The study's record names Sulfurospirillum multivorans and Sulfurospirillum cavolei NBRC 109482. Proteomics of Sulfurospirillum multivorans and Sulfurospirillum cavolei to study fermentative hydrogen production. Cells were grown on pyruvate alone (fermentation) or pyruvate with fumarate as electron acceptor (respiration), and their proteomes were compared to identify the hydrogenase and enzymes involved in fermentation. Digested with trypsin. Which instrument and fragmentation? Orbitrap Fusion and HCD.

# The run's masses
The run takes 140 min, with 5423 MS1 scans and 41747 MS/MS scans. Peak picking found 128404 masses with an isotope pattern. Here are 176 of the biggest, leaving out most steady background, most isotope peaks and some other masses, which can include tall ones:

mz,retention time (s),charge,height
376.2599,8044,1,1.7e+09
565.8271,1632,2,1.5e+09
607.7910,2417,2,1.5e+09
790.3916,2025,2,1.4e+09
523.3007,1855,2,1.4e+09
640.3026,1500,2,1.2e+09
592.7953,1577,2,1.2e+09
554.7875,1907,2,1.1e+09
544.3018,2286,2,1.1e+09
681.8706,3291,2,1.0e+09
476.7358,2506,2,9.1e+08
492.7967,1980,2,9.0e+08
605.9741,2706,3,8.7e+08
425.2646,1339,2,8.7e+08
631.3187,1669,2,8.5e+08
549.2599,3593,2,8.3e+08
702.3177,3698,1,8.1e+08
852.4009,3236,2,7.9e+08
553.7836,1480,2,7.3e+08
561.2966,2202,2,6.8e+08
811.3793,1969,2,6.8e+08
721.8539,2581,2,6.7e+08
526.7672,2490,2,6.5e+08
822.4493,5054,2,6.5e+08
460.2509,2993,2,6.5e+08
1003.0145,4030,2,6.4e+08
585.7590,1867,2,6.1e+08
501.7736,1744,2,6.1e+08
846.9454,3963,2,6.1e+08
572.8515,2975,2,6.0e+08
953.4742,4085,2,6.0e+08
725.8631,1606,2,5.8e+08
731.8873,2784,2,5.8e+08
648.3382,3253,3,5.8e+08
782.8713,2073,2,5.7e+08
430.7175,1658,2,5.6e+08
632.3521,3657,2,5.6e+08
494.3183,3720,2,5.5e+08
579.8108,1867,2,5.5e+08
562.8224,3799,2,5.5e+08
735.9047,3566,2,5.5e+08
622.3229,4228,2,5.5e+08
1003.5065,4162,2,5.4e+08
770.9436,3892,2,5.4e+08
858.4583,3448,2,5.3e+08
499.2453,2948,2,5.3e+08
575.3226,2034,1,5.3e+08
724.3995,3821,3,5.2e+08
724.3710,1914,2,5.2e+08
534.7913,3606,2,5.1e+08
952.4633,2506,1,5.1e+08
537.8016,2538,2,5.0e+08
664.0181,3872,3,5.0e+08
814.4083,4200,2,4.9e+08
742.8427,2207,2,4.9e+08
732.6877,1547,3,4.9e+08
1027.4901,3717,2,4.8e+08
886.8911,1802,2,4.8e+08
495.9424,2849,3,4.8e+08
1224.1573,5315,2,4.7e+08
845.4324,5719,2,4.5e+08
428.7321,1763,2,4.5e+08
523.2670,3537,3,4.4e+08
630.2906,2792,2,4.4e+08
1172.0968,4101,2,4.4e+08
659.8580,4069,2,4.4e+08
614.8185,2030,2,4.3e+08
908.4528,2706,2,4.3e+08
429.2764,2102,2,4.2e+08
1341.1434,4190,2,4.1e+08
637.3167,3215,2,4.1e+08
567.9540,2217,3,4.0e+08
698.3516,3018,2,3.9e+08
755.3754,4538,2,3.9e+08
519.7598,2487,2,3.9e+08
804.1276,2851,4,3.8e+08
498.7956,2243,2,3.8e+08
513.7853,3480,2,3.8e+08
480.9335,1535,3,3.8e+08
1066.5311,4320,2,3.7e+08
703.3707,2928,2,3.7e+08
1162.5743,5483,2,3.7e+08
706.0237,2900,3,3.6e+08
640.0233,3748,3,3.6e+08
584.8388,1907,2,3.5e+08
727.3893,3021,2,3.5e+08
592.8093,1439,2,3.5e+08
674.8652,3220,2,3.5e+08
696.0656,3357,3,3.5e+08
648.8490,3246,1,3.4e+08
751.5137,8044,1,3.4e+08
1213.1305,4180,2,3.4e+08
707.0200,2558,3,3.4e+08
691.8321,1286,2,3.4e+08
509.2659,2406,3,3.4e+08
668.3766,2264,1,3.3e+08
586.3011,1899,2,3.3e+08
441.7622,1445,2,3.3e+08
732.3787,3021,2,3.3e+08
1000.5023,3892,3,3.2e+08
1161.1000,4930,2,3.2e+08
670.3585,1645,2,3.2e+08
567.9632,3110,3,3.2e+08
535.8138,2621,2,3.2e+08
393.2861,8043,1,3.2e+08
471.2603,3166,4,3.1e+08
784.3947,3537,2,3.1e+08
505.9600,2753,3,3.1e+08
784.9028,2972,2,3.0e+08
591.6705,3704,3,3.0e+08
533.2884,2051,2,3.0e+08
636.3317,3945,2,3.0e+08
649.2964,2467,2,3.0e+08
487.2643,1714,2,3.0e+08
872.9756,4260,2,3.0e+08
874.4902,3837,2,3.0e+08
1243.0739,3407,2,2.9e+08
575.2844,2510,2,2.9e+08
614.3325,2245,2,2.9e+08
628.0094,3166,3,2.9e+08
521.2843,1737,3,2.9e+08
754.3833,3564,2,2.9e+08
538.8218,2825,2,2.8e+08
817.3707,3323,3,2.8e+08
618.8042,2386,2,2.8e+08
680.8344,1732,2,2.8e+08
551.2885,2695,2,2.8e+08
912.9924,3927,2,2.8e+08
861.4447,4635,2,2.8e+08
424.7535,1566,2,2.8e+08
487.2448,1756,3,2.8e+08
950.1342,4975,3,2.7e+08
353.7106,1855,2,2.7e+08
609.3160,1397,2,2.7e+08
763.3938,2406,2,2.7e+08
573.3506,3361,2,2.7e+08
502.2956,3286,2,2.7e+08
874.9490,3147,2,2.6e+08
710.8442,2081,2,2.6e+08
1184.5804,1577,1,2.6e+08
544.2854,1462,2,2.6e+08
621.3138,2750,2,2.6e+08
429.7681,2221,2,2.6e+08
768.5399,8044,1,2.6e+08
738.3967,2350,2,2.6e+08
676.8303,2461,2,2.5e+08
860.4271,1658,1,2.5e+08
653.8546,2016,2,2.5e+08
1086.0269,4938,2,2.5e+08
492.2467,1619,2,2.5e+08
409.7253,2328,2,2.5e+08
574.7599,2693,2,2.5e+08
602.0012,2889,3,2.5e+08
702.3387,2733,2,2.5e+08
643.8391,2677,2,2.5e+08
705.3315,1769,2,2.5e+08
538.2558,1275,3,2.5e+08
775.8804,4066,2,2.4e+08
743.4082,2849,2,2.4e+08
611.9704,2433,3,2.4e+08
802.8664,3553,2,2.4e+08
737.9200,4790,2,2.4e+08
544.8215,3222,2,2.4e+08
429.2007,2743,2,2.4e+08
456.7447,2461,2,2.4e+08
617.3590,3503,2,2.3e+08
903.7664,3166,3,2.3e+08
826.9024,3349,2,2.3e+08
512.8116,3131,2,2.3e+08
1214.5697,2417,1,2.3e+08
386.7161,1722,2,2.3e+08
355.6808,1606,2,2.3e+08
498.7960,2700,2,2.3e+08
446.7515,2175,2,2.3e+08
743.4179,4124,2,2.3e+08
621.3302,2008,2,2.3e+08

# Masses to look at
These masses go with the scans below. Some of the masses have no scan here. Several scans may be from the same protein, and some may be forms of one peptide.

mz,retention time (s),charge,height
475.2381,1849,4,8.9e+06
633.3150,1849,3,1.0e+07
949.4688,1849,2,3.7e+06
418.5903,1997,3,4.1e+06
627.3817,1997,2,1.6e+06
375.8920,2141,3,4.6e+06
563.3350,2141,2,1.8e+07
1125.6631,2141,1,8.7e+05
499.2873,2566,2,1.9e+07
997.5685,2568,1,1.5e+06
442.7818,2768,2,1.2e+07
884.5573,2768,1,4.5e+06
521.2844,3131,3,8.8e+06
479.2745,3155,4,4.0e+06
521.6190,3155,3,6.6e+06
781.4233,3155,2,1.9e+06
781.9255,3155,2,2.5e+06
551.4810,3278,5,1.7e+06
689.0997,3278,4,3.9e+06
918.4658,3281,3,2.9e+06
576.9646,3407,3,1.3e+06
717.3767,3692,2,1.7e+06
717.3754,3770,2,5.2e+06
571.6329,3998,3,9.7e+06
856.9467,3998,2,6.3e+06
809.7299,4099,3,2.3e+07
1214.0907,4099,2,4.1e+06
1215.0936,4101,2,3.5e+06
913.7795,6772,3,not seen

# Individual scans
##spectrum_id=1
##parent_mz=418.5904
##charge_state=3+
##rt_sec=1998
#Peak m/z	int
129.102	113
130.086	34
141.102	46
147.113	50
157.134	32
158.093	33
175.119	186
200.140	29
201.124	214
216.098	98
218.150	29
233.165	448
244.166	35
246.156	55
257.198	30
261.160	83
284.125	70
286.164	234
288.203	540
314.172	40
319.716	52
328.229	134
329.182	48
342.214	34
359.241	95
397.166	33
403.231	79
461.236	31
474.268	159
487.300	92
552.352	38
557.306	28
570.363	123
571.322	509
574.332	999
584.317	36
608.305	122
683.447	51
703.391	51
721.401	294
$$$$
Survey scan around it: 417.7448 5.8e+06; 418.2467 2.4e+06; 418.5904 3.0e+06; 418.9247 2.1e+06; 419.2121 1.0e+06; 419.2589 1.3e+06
Interpretation: KKIEALPADLR [99%]
Assigned peaks: y2 (288.203), y5 (571.322), y5^2+ (286.164), y1 (175.119), y4 (474.268), b5 (570.363), b2^2+ (129.102), y3 (403.231), internal-PAD (284.125), b6 (683.447), internal-IEA (314.172), b5-18 (552.352), y1-17 (158.093), b2 (257.198)
Likely interfering peptide: LFSQIAR, 2+, precursor 417.75. Ions: y2 (246.156), b2 (261.160), y3 (359.241), y4 (487.300), y5 (574.332), y6 (721.401)

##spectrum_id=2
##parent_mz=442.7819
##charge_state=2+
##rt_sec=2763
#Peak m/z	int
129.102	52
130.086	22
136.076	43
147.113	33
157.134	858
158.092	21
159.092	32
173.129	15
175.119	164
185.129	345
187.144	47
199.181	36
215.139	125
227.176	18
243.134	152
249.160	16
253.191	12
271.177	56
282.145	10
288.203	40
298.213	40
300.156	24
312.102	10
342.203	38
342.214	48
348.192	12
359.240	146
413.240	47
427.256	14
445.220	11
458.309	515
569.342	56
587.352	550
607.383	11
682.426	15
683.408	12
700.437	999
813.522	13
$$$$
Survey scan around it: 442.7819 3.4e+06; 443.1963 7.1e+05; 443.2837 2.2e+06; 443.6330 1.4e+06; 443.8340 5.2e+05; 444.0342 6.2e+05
Interpretation: AILEVAIR [99%]
Assigned peaks: y6 (700.437), a2 (157.134), y5 (587.352), y4 (458.309), b2 (185.129), y1 (175.119), internal-LE (243.134), y3 (359.240), internal-LE-28 (215.139), y5-18 (569.342), y2-17 (271.177), y3-17 (342.214), internal-LEVA (413.240), y2 (288.203), b3 (298.213), internal-LEV (342.203), internal-IL-28 (199.181), internal-EVA (300.156), y1-17 (158.092), internal-IL (227.176), y6-18 (682.426), b4 (427.256), y7 (813.522), y6-17 (683.408), internal-EVA-18 (282.145)

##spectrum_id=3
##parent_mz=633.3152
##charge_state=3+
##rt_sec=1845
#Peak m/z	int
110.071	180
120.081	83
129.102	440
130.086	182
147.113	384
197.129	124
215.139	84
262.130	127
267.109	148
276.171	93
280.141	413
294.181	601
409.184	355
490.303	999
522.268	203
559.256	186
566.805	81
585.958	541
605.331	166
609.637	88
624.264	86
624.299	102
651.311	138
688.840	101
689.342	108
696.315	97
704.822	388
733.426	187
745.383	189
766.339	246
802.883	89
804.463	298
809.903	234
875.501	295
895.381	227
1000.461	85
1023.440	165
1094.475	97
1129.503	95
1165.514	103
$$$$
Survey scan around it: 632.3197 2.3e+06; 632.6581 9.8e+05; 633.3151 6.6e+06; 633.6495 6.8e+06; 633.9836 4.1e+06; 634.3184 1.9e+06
Interpretation: AAHEIEDEQAAKDPVFK [99%]
Assigned peaks: y4 (490.303), y2 (294.181), y15^3+ (585.958), y1-18 (129.102), b3 (280.141), b13^2+ (704.822), y1 (147.113), b4 (409.184), y7 (804.463), y8 (875.501), b7 (766.339), y14^2+ (809.903), b8 (895.381), b5 (522.268), y13^2+ (745.383), y6 (733.426), y1-17 (130.086), imm. H (110.071), y5 (605.331), b9 (1023.440), internal-HE (267.109), b6 (651.311), b3-18 (262.130), y3^2+ (197.129), y12^2+ 13C (689.342), b11 (1165.514), y12^2+ (688.840), b10 (1094.475), b13-17^2+ (696.315), y2-18 (276.171), b15^2+ (802.883), y16^3+ (609.637), imm. F (120.081), y10^2+ (566.805)

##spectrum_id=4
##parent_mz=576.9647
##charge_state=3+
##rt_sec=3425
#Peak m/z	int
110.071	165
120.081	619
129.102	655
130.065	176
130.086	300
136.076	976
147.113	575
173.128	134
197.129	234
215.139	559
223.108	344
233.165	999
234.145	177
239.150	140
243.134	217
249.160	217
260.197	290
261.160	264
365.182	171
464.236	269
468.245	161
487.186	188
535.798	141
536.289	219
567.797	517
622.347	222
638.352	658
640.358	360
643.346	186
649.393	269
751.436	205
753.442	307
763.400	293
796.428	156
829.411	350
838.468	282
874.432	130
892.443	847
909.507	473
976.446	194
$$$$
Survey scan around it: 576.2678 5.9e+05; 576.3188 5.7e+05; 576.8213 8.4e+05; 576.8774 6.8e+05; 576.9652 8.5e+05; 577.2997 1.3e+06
Interpretation: VRPWTLM(ox)GEYGYLK [90%]
Assigned peaks: imm. Y (136.076), y1-18 (129.102), b2-17^2+ (120.081), y1 (147.113), b5 (640.358), y7 (829.411), b6 (753.442), y1-17 (130.086), y2 (260.197), b5-18 (622.347), y8 (976.446), y5 (643.346), b2-17 (239.150)
Likely interfering peptide: ELASLGLSFSK, 2+, precursor 576.32. Ions: y2 (234.145), b2 (243.134), y4 (468.245), y6 (638.352), y7 (751.436), y8 (838.468), y9 (909.507)

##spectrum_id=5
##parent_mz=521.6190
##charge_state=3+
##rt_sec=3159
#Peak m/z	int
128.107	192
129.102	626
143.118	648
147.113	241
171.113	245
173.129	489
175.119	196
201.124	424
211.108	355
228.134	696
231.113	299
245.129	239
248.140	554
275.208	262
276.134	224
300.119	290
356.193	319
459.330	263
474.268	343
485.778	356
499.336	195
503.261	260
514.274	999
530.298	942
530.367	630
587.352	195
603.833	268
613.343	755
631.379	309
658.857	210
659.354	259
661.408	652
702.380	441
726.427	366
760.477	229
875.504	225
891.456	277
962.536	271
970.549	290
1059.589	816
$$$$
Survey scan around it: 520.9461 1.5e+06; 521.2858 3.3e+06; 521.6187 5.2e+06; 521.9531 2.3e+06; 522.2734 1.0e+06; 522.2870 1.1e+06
Interpretation: VQQFPSDVMAALKK isolated at M+1 [99%]
Assigned peaks: y10^2+ (530.298), y10 (1059.589), b2 (228.134), y6 (661.408), y5 (530.367), y1-18 (129.102), internal-QF-28 (248.140), b2-17 (211.108), b3 (356.193), internal-PSD (300.119), y9 (962.536), y11^2+ (603.833), y4 (459.330), y2 (275.208), b4 (503.261), y12-17^2+ (659.354), y1 (147.113), internal-FP (245.129), y7 (760.477), y8 (875.504), internal-QF (276.134), y12-18^2+ (658.857)

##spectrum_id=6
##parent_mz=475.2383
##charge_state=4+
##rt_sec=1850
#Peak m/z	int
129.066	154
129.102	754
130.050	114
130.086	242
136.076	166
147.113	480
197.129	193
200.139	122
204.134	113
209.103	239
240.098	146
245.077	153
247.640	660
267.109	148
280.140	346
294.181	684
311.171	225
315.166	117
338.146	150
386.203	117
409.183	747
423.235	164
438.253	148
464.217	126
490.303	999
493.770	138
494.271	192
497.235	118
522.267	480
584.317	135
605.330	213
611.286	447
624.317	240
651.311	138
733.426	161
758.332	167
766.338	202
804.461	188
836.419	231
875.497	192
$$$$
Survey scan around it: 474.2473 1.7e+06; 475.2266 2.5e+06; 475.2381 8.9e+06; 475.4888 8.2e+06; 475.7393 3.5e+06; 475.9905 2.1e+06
The same neutral mass as scan 3, in a different charge state and at about the same time. Shared peaks include scan 3's y1, y2, y3^2+, y4, y5, y6, y7 and y8.
Interpretation: AAHEIEDEQAAKDPVFK [99%]
Assigned peaks: y4 (490.303), y1-18 (129.102), b4 (409.183), y2 (294.181), y1 (147.113), b5 (522.267), b3 (280.140), y1-17 (130.086), y11^2+ (624.317), internal-AH (209.103), y5 (605.330), b7 (766.338), y3^2+ (197.129), a5 (494.271), y8 (875.497), y7 (804.461), y6 (733.426), internal-ED (245.077), internal-AHE (338.146), internal-HE (267.109), y8^2+ (438.253), b6 (651.311), y9-17^2+ (493.770), internal-AK (200.139), internal-AKD (315.166), internal-AAKD (386.203)

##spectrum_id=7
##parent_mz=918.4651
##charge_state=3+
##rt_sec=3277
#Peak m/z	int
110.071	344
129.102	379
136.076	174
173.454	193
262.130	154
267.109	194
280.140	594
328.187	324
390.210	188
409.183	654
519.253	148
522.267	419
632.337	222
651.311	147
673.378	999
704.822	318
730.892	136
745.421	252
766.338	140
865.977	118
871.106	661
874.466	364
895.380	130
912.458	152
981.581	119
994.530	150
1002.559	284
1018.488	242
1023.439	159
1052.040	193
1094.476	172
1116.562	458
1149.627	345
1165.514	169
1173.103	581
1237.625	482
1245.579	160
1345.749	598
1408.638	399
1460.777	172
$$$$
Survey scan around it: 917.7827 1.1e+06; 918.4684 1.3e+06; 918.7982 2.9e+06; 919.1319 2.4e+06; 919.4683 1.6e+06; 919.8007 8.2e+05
Relative to scan 6, the neutral mass is about 855.45 Da heavier. The peaks in common include that scan's b3, b4, b5, b6 and b7. Moved by the same mass, divided by the ion's charge: that scan's y1 to 1002.559 (y8 here), y2 to 1149.627 (y9 here), y4 to 1345.749 (y11 here), y5 to 1460.777 (y12 here), y8^2+ to 865.977 (y15^2+ here).
Interpretation: AAHEIEDEQAAKDPVFKEILESQR [99%]
Assigned peaks: y11^2+ (673.378), y22^3+ (871.106), b4 (409.183), y11 (1345.749), b3 (280.140), y20^2+ (1173.103), y21^2+ (1237.625), y19^2+ (1116.562), b5 (522.267), b13 (1408.638), y7 (874.466), y9 (1149.627), imm. H (110.071), b13^2+ (704.822), y8 (1002.559), y6 (745.421), y5 (632.337), internal-HE (267.109), y18^2+ (1052.040), y3 (390.210), y12 (1460.777), b10 (1094.476), b11 (1165.514), b9 (1023.439), b3-18 (262.130), precursor-18^3+ (912.458), y17^2+ (994.530), y4 (519.253), b6 (651.311), b7 (766.338), y12^2+ (730.892), b8 (895.380), y15^2+ (865.977)

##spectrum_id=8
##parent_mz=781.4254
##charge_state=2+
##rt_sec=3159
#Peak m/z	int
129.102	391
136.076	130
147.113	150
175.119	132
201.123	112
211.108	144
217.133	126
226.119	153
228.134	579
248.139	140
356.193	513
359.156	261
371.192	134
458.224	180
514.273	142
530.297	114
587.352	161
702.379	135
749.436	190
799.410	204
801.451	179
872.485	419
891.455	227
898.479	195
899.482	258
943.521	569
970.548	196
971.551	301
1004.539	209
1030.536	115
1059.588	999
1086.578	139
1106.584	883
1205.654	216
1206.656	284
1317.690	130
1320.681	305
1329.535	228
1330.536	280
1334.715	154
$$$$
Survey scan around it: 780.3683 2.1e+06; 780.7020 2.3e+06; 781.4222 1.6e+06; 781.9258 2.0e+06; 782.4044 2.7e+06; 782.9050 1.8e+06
Interpretation: VQQFPSDVMAALKK [80%]; or VQQFPADVM(ox)AALKK [10%]
Assigned peaks under the best match: y10 (1059.588), b2 (228.134), b3 (356.193), y1-18 (129.102), y11 (1206.656), y12 (1334.715), y1 (147.113), b2-17 (211.108), y12-17 (1317.690), y10^2+ (530.297)
Likely interfering peptide: DKDVYAAVDLAVER, 2+, precursor 782.40. Ions: y1 (175.119), b3 (359.156), b4 (458.224), y5 (587.352), y6 (702.379), y7 (801.451), y8 (872.485), y9 (943.521), y10 (1106.584), y11 (1205.654), y12 (1320.681)

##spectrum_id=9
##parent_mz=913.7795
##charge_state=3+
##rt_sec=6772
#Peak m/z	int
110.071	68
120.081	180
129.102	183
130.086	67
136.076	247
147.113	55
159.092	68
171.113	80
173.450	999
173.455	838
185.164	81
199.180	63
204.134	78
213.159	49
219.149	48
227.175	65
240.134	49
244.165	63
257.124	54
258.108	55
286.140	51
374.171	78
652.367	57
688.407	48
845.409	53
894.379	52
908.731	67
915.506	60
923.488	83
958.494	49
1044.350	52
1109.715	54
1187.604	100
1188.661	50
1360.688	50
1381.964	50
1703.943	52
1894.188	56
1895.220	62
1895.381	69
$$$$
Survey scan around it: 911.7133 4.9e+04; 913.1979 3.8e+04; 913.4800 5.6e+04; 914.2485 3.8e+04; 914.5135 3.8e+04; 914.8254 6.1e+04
Interpretation: unidentified

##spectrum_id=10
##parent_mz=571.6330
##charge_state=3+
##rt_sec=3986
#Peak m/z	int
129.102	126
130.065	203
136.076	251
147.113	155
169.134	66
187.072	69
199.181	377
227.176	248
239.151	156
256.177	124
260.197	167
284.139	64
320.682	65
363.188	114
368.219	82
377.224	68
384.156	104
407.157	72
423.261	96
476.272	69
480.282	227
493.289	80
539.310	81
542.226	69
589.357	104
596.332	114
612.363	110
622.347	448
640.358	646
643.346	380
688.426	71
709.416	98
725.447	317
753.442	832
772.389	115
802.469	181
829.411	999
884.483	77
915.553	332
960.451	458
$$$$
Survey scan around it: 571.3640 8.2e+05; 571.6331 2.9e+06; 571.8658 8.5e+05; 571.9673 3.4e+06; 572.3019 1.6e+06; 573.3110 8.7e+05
Compared with scan 4, the neutral mass is about 16.00 Da lighter. Recurring here: that scan's b5, b6, y1, y2, y5 and y7. Shifted by that mass: that scan's y8 to 960.451.
Interpretation: VRPWTLMGEYGYLK [99%]
Assigned peaks: y7 (829.411), b6 (753.442), b5 (640.358), y8 (960.451), b5-18 (622.347), y5 (643.346), a6 (725.447), imm. Y (136.076), y4 (480.282), y2 (260.197), b2-17 (239.151), y1 (147.113), y1-18 (129.102), b2 (256.177), y6 (772.389), a5 (612.363), internal-YGY (384.156), y3 (423.261), b6-18^2+ (368.219), b4 (539.310), b7 (884.483), internal-GEYG (407.157), internal-GE (187.072), b6^2+ (377.224), b5^2+ (320.682), internal-PW (284.139)

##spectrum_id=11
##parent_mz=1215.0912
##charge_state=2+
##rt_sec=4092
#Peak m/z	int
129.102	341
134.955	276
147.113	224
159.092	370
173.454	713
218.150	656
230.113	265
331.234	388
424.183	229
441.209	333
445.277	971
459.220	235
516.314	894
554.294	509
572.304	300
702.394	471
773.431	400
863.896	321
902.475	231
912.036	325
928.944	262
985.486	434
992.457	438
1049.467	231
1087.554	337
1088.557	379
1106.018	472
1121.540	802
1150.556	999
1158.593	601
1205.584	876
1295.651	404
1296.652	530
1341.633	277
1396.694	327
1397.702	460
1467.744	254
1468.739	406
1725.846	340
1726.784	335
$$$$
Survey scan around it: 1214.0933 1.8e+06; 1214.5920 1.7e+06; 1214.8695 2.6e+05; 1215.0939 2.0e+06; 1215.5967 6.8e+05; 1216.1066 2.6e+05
Interpretation: SVGSQLMEQ(deam)ATHANAEAWANIAK isolated at M+1 [90%]
Assigned peaks: y4 (445.277), y5 (516.314), precursor-18^2+ (1205.584), y21^2+ (1121.540), y2 (218.150), y11 (1158.593), y12 13C (1296.652), b6-18 (554.294), b21^2+ (1106.018), y6 (702.394), y13 13C (1397.702), b19^2+ (992.457), y18^2+ (985.486), y14 13C (1468.739), y12 (1295.651), y7 (773.431), y3 (331.234), y10 13C (1088.557), imm. W (159.092), y1-18 (129.102), y10 (1087.554), b17 (1726.784), b5-18 (441.209), y13 (1396.694), b17^2+ (863.896), b6 (572.304), y17^2+ (928.944), y14 (1467.744), b5 (459.220), y8 (902.475), b20^2+ (1049.467), y1 (147.113)

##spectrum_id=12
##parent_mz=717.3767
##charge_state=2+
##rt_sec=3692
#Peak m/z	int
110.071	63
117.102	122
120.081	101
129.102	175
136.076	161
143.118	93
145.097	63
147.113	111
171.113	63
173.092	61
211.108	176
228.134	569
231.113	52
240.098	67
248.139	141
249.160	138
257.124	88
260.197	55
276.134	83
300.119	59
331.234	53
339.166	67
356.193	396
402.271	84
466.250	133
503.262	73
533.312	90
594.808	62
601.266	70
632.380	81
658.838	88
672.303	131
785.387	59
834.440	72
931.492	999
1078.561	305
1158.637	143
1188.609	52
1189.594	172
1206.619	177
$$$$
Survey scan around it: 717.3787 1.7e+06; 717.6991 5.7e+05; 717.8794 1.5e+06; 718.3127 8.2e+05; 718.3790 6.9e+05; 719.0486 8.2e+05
Interpretation: VQQFPSDVMAALK [99%]
Assigned peaks: y9 (931.492), b2 (228.134), b3 (356.193), y10 (1078.561), y11 (1206.619), b2-17 (211.108), y1-18 (129.102), y11-17 (1189.594), internal-QF-28 (248.139), y9^2+ (466.250), y1 (147.113), imm. F (120.081), y5 (533.312), internal-QQ (257.124), y12-18^2+ (658.838), y4 (402.271), internal-QF (276.134), y6 (632.380), b4 (503.262), y8 (834.440), internal-PSDVMA (601.266), b3-17 (339.166), y11-18^2+ (594.808), internal-PSD (300.119), y2 (260.197), y3 (331.234), y11-18 (1188.609)

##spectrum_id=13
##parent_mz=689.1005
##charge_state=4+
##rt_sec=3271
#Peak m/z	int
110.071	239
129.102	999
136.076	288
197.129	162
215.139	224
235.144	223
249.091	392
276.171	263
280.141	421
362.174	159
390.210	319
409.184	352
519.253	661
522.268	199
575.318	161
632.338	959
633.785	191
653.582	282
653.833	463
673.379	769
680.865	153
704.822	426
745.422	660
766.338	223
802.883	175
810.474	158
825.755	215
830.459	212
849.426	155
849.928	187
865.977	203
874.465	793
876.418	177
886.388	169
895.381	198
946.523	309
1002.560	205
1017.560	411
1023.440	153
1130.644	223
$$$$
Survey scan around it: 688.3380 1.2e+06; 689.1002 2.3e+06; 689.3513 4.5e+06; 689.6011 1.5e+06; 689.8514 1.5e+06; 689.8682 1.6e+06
The same neutral mass as scan 7, in a different charge state and at about the same time. The peaks in common include that scan's y3, y4, y5, y6, y7, y8, y11^2+ and y15^2+.
Interpretation: AAHEIEDEQAAKDPVFKEILESQR [99%]
Assigned peaks: y5 (632.338), y7 (874.465), y11^2+ (673.379), y4 (519.253), y6 (745.422), y22^4+ 13C (653.833), b13^2+ (704.822), b3 (280.141), b4 (409.184), y3 (390.210), y22^4+ (653.582), internal-FK (276.171), imm. H (110.071), b7 (766.338), y14^2+ (830.459), y8 (1002.560), y15^2+ (865.977), b5 (522.268), b8 (895.381), b16^2+ (876.418), b15^2+ (802.883), internal-PV (197.129), y9^2+ (575.318), b9 (1023.440)

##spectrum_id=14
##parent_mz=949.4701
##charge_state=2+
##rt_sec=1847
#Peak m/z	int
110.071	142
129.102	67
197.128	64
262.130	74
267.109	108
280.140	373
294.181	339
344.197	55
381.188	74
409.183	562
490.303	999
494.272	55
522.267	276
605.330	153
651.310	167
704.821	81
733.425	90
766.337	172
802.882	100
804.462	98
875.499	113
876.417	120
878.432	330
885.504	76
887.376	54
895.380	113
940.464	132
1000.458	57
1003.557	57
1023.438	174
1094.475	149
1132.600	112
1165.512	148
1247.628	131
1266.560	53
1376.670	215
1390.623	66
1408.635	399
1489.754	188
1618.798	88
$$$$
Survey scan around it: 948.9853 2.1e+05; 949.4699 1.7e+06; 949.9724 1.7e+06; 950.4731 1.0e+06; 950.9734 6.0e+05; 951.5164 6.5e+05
The same neutral mass as scan 6, in a different charge state and at about the same time. The peaks in common include scan 6's b6, b7, y2, y4, y5, y6, y7 and y8.
Interpretation: AAHEIEDEQAAKDPVFK [99%]
Assigned peaks: y4 (490.303), b4 (409.183), b13 (1408.635), b3 (280.140), y2 (294.181), y15^2+ (878.432), b5 (522.267), y12 (1376.670), y13 (1489.754), b9 (1023.438), b7 (766.337), b6 (651.310), y5 (605.330), b10 (1094.475), b11 (1165.512), imm. H (110.071), precursor-18^2+ (940.464), y11 (1247.628), b16^2+ (876.417), y8 (875.499), b8 (895.380), y10 (1132.600), internal-HE (267.109), b15^2+ (802.882), y7 (804.462), y6 (733.425), y14 (1618.798), b13^2+ (704.821), b3-18 (262.130), a4 (381.188), y1-18 (129.102), b13-18 (1390.623), internal-PV (197.128), y9 (1003.557), a5 (494.272), internal-PVF (344.197)

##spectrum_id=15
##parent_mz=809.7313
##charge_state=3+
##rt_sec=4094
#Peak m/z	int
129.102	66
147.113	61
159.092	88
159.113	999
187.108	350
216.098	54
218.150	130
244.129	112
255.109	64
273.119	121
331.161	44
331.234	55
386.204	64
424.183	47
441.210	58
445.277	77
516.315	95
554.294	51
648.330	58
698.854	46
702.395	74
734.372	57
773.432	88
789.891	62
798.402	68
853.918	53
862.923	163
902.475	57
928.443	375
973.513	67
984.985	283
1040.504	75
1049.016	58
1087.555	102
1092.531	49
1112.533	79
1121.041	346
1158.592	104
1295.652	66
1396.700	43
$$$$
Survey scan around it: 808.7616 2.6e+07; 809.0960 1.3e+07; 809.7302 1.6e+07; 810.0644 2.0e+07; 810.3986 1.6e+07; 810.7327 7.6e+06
Interpretation: SVGSQLMEQATHANAEAWANIAK [99%]
Assigned peaks: a2 (159.113), y17^2+ (928.443), b2 (187.108), y21^2+ (1121.041), y18^2+ (984.985), y16^2+ (862.923), y2 (218.150), internal-GSQ (273.119), b3 (244.129), y11 (1158.592), y10 (1087.555), y5 (516.315), imm. W (159.092), y7 (773.432), y21-17^2+ (1112.533), y4 (445.277), y19-17^2+ (1040.504), y6 (702.395), y15^2+ (798.402), y9 (973.513), y12 (1295.652), y1-18 (129.102), internal-GSQ-18 (255.109), internal-GSQL (386.204), y15-17^2+ (789.891), y1 (147.113), y12^2+ (648.330), y19^2+ (1049.016), b5-18 (441.210), y8 (902.475), y14^2+ (734.372), y3 (331.234), internal-SQ (216.098), y16-18^2+ (853.918), b6-18 (554.294), y20^2+ (1092.531), y13^2+ (698.854), b4 (331.161), y13 (1396.700)

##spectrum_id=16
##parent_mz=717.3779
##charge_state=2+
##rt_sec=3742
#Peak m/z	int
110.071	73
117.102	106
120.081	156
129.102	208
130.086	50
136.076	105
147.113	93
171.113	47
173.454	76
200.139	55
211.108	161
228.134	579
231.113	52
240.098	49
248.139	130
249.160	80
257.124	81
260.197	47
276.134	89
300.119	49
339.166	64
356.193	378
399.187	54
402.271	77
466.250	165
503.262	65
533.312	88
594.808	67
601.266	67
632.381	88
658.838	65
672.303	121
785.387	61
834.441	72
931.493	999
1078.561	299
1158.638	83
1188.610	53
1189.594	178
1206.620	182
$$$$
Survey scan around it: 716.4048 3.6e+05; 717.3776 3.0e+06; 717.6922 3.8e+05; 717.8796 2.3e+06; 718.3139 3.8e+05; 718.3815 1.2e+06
The same precursor as scan 12. The peaks in common include that scan's y4, y5, y6, y8, y9, y9^2+, y10 and y11.
Interpretation: VQQFPSDVMAALK [99%]
Assigned peaks: y9 (931.493), b2 (228.134), b3 (356.193), y10 (1078.561), y1-18 (129.102), y11 (1206.620), y11-17 (1189.594), y9^2+ (466.250), b2-17 (211.108), imm. F (120.081), internal-QF-28 (248.139), y1 (147.113), internal-QF (276.134), y6 (632.381), y5 (533.312), internal-QQ (257.124), y4 (402.271), y8 (834.441), y11-18^2+ (594.808), internal-PSDVMA (601.266), y12-18^2+ (658.838), b4 (503.262), b3-17 (339.166), a2 (200.139), internal-PSDV (399.187), y11-18 (1188.610), y1-17 (130.086), internal-PSD (300.119), y2 (260.197)

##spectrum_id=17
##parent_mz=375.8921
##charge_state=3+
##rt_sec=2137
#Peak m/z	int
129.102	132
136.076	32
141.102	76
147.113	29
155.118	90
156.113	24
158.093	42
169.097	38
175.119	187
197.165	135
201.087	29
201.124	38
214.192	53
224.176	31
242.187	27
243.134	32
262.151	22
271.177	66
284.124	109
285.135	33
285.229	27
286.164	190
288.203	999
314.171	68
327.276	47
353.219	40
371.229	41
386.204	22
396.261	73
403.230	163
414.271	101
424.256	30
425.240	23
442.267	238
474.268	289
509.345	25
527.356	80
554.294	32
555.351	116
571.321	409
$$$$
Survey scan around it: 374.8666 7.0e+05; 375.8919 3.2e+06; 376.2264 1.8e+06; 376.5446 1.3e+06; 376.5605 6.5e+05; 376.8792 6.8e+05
Compared with scan 1, the neutral mass is about 128.09 Da lighter. The peaks in common include that scan's y1, y2, y3, y4, y5 and y5^2+. Shifted by that mass: that scan's b5 to 442.267 (b4 here), b6 to 555.351 (b5 here).
Interpretation: KIEALPADLR [99%]
Assigned peaks: y2 (288.203), y5 (571.321), y4 (474.268), b4 (442.267), y5^2+ (286.164), y1 (175.119), y3 (403.230), b5 (555.351), internal-PAD (284.124), a4 (414.271), a5 (527.356), internal-PA-28 (141.102), internal-IEA (314.171), y2-17 (271.177), a2 (214.192), y1-17 (158.093), b3 (371.229), b3-18 (353.219), internal-PA (169.097), internal-IE (243.134), y5-17 (554.294), b2-18 (224.176), b4-18 (424.256), internal-EA (201.087), b2 (242.187), b4-17 (425.240), y3-17 (386.204)

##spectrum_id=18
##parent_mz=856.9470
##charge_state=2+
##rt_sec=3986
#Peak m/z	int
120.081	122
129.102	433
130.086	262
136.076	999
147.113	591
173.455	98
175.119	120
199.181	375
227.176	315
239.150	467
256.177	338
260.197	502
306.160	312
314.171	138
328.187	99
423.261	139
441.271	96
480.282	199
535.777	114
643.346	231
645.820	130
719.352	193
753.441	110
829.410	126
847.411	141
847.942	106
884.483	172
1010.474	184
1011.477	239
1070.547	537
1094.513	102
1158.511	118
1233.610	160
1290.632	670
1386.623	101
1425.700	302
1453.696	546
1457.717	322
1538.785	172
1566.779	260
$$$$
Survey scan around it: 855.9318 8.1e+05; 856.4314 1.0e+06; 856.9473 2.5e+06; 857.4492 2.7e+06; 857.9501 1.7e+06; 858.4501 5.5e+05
The same neutral mass as scan 10, in a different charge state and at about the same time. The peaks in common include that scan's b6, b7, y1, y2, y3, y4, y5 and y7.
Interpretation: VRPWTLMGEYGYLK [99%]
Assigned peaks: imm. Y (136.076), b11 (1290.632), y1 (147.113), b12 (1453.696), b9 (1070.547), y2 (260.197), b2-17 (239.150), y1-18 (129.102), b2 (256.177), y12 (1457.717), a12 (1425.700), y1-17 (130.086), b13 (1566.779), y5 (643.346), y4 (480.282), b7 (884.483), a13 (1538.785), b10 (1233.610), y3 (423.261), b11^2+ (645.820), y7 (829.410), b9^2+ (535.777), b6 (753.441), precursor-18^2+ (847.942)

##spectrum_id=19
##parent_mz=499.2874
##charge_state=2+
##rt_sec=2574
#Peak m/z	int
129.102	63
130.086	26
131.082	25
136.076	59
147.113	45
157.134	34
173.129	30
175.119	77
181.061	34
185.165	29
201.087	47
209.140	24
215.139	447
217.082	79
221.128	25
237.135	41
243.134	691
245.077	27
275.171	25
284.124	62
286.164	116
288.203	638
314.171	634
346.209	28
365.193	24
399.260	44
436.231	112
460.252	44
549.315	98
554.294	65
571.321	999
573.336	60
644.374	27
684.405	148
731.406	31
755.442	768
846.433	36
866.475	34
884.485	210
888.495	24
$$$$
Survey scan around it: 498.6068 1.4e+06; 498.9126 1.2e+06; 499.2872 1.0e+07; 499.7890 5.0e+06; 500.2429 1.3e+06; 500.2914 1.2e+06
Relative to scan 17, the neutral mass is about 128.09 Da lighter. The peaks in common include that scan's y1, y2, y5 and y5^2+. Shifted by that mass: scan 17's b3 to 243.134 (b2 here), b4 to 314.171 (b3 here).
Interpretation: IEALPADLR [99%]
Assigned peaks: y5 (571.321), y7 (755.442), b2 (243.134), y2 (288.203), b3 (314.171), a2 (215.139), y8 (884.485), y6 (684.405), y5^2+ (286.164), y1 (175.119), y5-17 (554.294), internal-PAD (284.124), internal-EA (201.087), y8-18 (866.475)

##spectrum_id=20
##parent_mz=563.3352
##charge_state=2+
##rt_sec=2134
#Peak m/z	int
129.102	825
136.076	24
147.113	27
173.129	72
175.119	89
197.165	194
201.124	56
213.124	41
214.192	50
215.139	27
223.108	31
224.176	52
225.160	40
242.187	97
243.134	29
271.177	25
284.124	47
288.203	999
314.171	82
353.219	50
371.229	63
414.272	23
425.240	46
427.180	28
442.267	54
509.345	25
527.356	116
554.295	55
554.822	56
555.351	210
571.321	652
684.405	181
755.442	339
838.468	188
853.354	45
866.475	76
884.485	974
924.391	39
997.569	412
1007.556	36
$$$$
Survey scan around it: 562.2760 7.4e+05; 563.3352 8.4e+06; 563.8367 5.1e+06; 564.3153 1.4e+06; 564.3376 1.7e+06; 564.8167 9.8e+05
Same neutral mass as scan 17, in a different charge state and at about the same time. Recurring here: scan 17's b2, b3, b4, b5, y1, y2 and y5.
Interpretation: KIEALPADLR [99%]
Assigned peaks: y2 (288.203), y8 (884.485), y5 (571.321), y9 (997.569), y7 (755.442), b5 (555.351), b8 (838.468), y6 (684.405), a5 (527.356), b2 (242.187), y1 (175.119), internal-IEA (314.171), y8-18 (866.475), b3 (371.229), precursor-17^2+ (554.822), y5-17 (554.295), b4 (442.267), b2-18 (224.176), b3-18 (353.219), a2 (214.192), internal-PAD (284.124), b4-17 (425.240), b2-17 (225.160), internal-IE (243.134), internal-IE-28 (215.139), y2-17 (271.177), a4 (414.272)

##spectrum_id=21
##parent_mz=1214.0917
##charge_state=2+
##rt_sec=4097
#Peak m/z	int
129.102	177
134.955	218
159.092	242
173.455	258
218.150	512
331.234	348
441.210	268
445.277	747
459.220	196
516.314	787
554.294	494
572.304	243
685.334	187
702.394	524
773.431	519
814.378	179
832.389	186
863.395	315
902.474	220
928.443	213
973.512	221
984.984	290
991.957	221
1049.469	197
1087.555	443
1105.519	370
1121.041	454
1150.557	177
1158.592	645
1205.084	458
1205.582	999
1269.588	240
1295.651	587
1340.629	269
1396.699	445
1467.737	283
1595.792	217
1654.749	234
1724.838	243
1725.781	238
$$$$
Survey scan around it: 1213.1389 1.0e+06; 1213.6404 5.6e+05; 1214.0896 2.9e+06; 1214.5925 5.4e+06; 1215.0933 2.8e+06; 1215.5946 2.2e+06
Same neutral mass as scan 15, at another charge and at about the same time. Recurring here: scan 15's y9, y10, y11, y12, y13, y17^2+, y18^2+ and y21^2+.
Interpretation: SVGSQLMEQATHANAEAWANIAK [99%]
Assigned peaks: precursor-17^2+ (1205.582), y5 (516.314), y4 (445.277), y11 (1158.592), y12 (1295.651), y6 (702.394), y7 (773.431), y2 (218.150), b6-18 (554.294), precursor-18^2+ (1205.084), y21^2+ (1121.041), y13 (1396.699), y10 (1087.555), b21^2+ (1105.519), y3 (331.234), b17^2+ (863.395), y18^2+ (984.984), y14 (1467.737), b13 (1340.629), b5-18 (441.210), b6 (572.304), y16 (1724.838), imm. W (159.092), b12 (1269.588), b17 (1725.781), b16 (1654.749), b19^2+ (991.957), y9 (973.512), y8 (902.474), y15 (1595.792), y17^2+ (928.443), b5 (459.220), b7-18 (685.334), b8 (832.389), b8-18 (814.378), y1-18 (129.102)

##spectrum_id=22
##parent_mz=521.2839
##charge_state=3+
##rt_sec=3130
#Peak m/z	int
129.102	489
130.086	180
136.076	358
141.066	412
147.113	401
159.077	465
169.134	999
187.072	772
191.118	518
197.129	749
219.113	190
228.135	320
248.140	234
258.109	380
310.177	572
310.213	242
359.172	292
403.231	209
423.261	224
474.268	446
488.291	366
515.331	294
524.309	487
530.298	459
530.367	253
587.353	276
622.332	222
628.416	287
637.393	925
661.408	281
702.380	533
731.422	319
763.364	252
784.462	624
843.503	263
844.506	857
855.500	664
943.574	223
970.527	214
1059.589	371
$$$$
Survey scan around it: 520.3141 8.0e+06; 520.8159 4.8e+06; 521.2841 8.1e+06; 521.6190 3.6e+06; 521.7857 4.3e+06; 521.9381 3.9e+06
Against scan 16, the neutral mass is about 128.09 Da heavier. Recurring here: that scan's b2 and y1. Moved by the same mass, divided by the ion's charge: that scan's y4 to 530.367 (y5 here), y5 to 661.408 (y6 here), y9 to 1059.589 (y10 here), y9^2+ to 530.298 (y10^2+ here).
Interpretation: VQQFPSDVMAALKK [90%]
Assigned peaks: y1-18 (129.102), y10^2+ (530.298), y1 (147.113), y10 (1059.589), b2 (228.135), y6 (661.408), y5 (530.367), y1-17 (130.086)
Likely interfering peptide: DKDVYAAVDLAVER, 3+, precursor 521.94. Ions: y3 (403.231), y4 (474.268), y5 (587.353), y6 (702.380), b7 (763.364)

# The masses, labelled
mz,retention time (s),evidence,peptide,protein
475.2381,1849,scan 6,AAHEIEDEQAAKDPVFK,Periplasmic monocarboxylate binding protein of TRAP transport system (A0AA86E018)
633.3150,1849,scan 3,AAHEIEDEQAAKDPVFK,Periplasmic monocarboxylate binding protein of TRAP transport system (A0AA86E018)
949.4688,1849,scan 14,AAHEIEDEQAAKDPVFK,Periplasmic monocarboxylate binding protein of TRAP transport system (A0AA86E018)
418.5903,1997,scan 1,KKIEALPADLR,Periplasmic monocarboxylate binding protein of TRAP transport system (A0AA86E018)
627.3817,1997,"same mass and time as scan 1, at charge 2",KKIEALPADLR,Periplasmic monocarboxylate binding protein of TRAP transport system (A0AA86E018)
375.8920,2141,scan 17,KIEALPADLR,Periplasmic monocarboxylate binding protein of TRAP transport system (A0AA86E018)
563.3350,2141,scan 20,KIEALPADLR,Periplasmic monocarboxylate binding protein of TRAP transport system (A0AA86E018)
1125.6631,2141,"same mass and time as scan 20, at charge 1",KIEALPADLR,Periplasmic monocarboxylate binding protein of TRAP transport system (A0AA86E018)
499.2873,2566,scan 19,IEALPADLR,Periplasmic monocarboxylate binding protein of TRAP transport system (A0AA86E018)
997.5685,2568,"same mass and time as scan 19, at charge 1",IEALPADLR,Periplasmic monocarboxylate binding protein of TRAP transport system (A0AA86E018)
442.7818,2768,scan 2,AILEVAIR,Periplasmic monocarboxylate binding protein of TRAP transport system (A0AA86E018)
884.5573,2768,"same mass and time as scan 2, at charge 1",AILEVAIR,Periplasmic monocarboxylate binding protein of TRAP transport system (A0AA86E018)
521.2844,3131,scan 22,VQQFPSDVMAALKK,Periplasmic monocarboxylate binding protein of TRAP transport system (A0AA86E018)
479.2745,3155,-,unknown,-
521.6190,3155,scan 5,VQQFPSDVMAALKK isolated at M+1,Periplasmic monocarboxylate binding protein of TRAP transport system (A0AA86E018)
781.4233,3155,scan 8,VQQFPSDVMAALKK (uncertain),"Periplasmic monocarboxylate binding protein of TRAP transport system (A0AA86E018), if the peptide is right"
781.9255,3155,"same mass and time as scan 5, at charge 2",VQQFPSDVMAALKK isolated at M+1,Periplasmic monocarboxylate binding protein of TRAP transport system (A0AA86E018)
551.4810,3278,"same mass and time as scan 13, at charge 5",AAHEIEDEQAAKDPVFKEILESQR,Periplasmic monocarboxylate binding protein of TRAP transport system (A0AA86E018)
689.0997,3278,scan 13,AAHEIEDEQAAKDPVFKEILESQR,Periplasmic monocarboxylate binding protein of TRAP transport system (A0AA86E018)
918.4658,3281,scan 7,AAHEIEDEQAAKDPVFKEILESQR,Periplasmic monocarboxylate binding protein of TRAP transport system (A0AA86E018)
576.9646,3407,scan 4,VRPWTLM(ox)GEYGYLK,Periplasmic monocarboxylate binding protein of TRAP transport system (A0AA86E018)
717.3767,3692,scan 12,VQQFPSDVMAALK,Periplasmic monocarboxylate binding protein of TRAP transport system (A0AA86E018)
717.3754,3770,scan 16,VQQFPSDVMAALK,Periplasmic monocarboxylate binding protein of TRAP transport system (A0AA86E018)
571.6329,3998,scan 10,VRPWTLMGEYGYLK,Periplasmic monocarboxylate binding protein of TRAP transport system (A0AA86E018)
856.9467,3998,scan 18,VRPWTLMGEYGYLK,Periplasmic monocarboxylate binding protein of TRAP transport system (A0AA86E018)
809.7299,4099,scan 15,SVGSQLMEQATHANAEAWANIAK,Periplasmic monocarboxylate binding protein of TRAP transport system (A0AA86E018)
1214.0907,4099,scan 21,SVGSQLMEQATHANAEAWANIAK,Periplasmic monocarboxylate binding protein of TRAP transport system (A0AA86E018)
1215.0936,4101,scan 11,SVGSQLMEQ(deam)ATHANAEAWANIAK isolated at M+1,Periplasmic monocarboxylate binding protein of TRAP transport system (A0AA86E018)
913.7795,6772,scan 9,unknown,-

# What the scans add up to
- Scans 1, 2, 3, 4, 5, 6, 7, 10, 11, 12, 13, 14, 15, 16, 17, 18, 19, 20, 21 and 22: 10 peptides of Periplasmic monocarboxylate binding protein of TRAP transport system (SMUL_1915, A0AA86E018). These scans cover residues 246-287, 294-331 and 337-350 of its 354 residues. Scan 8 may belong here too.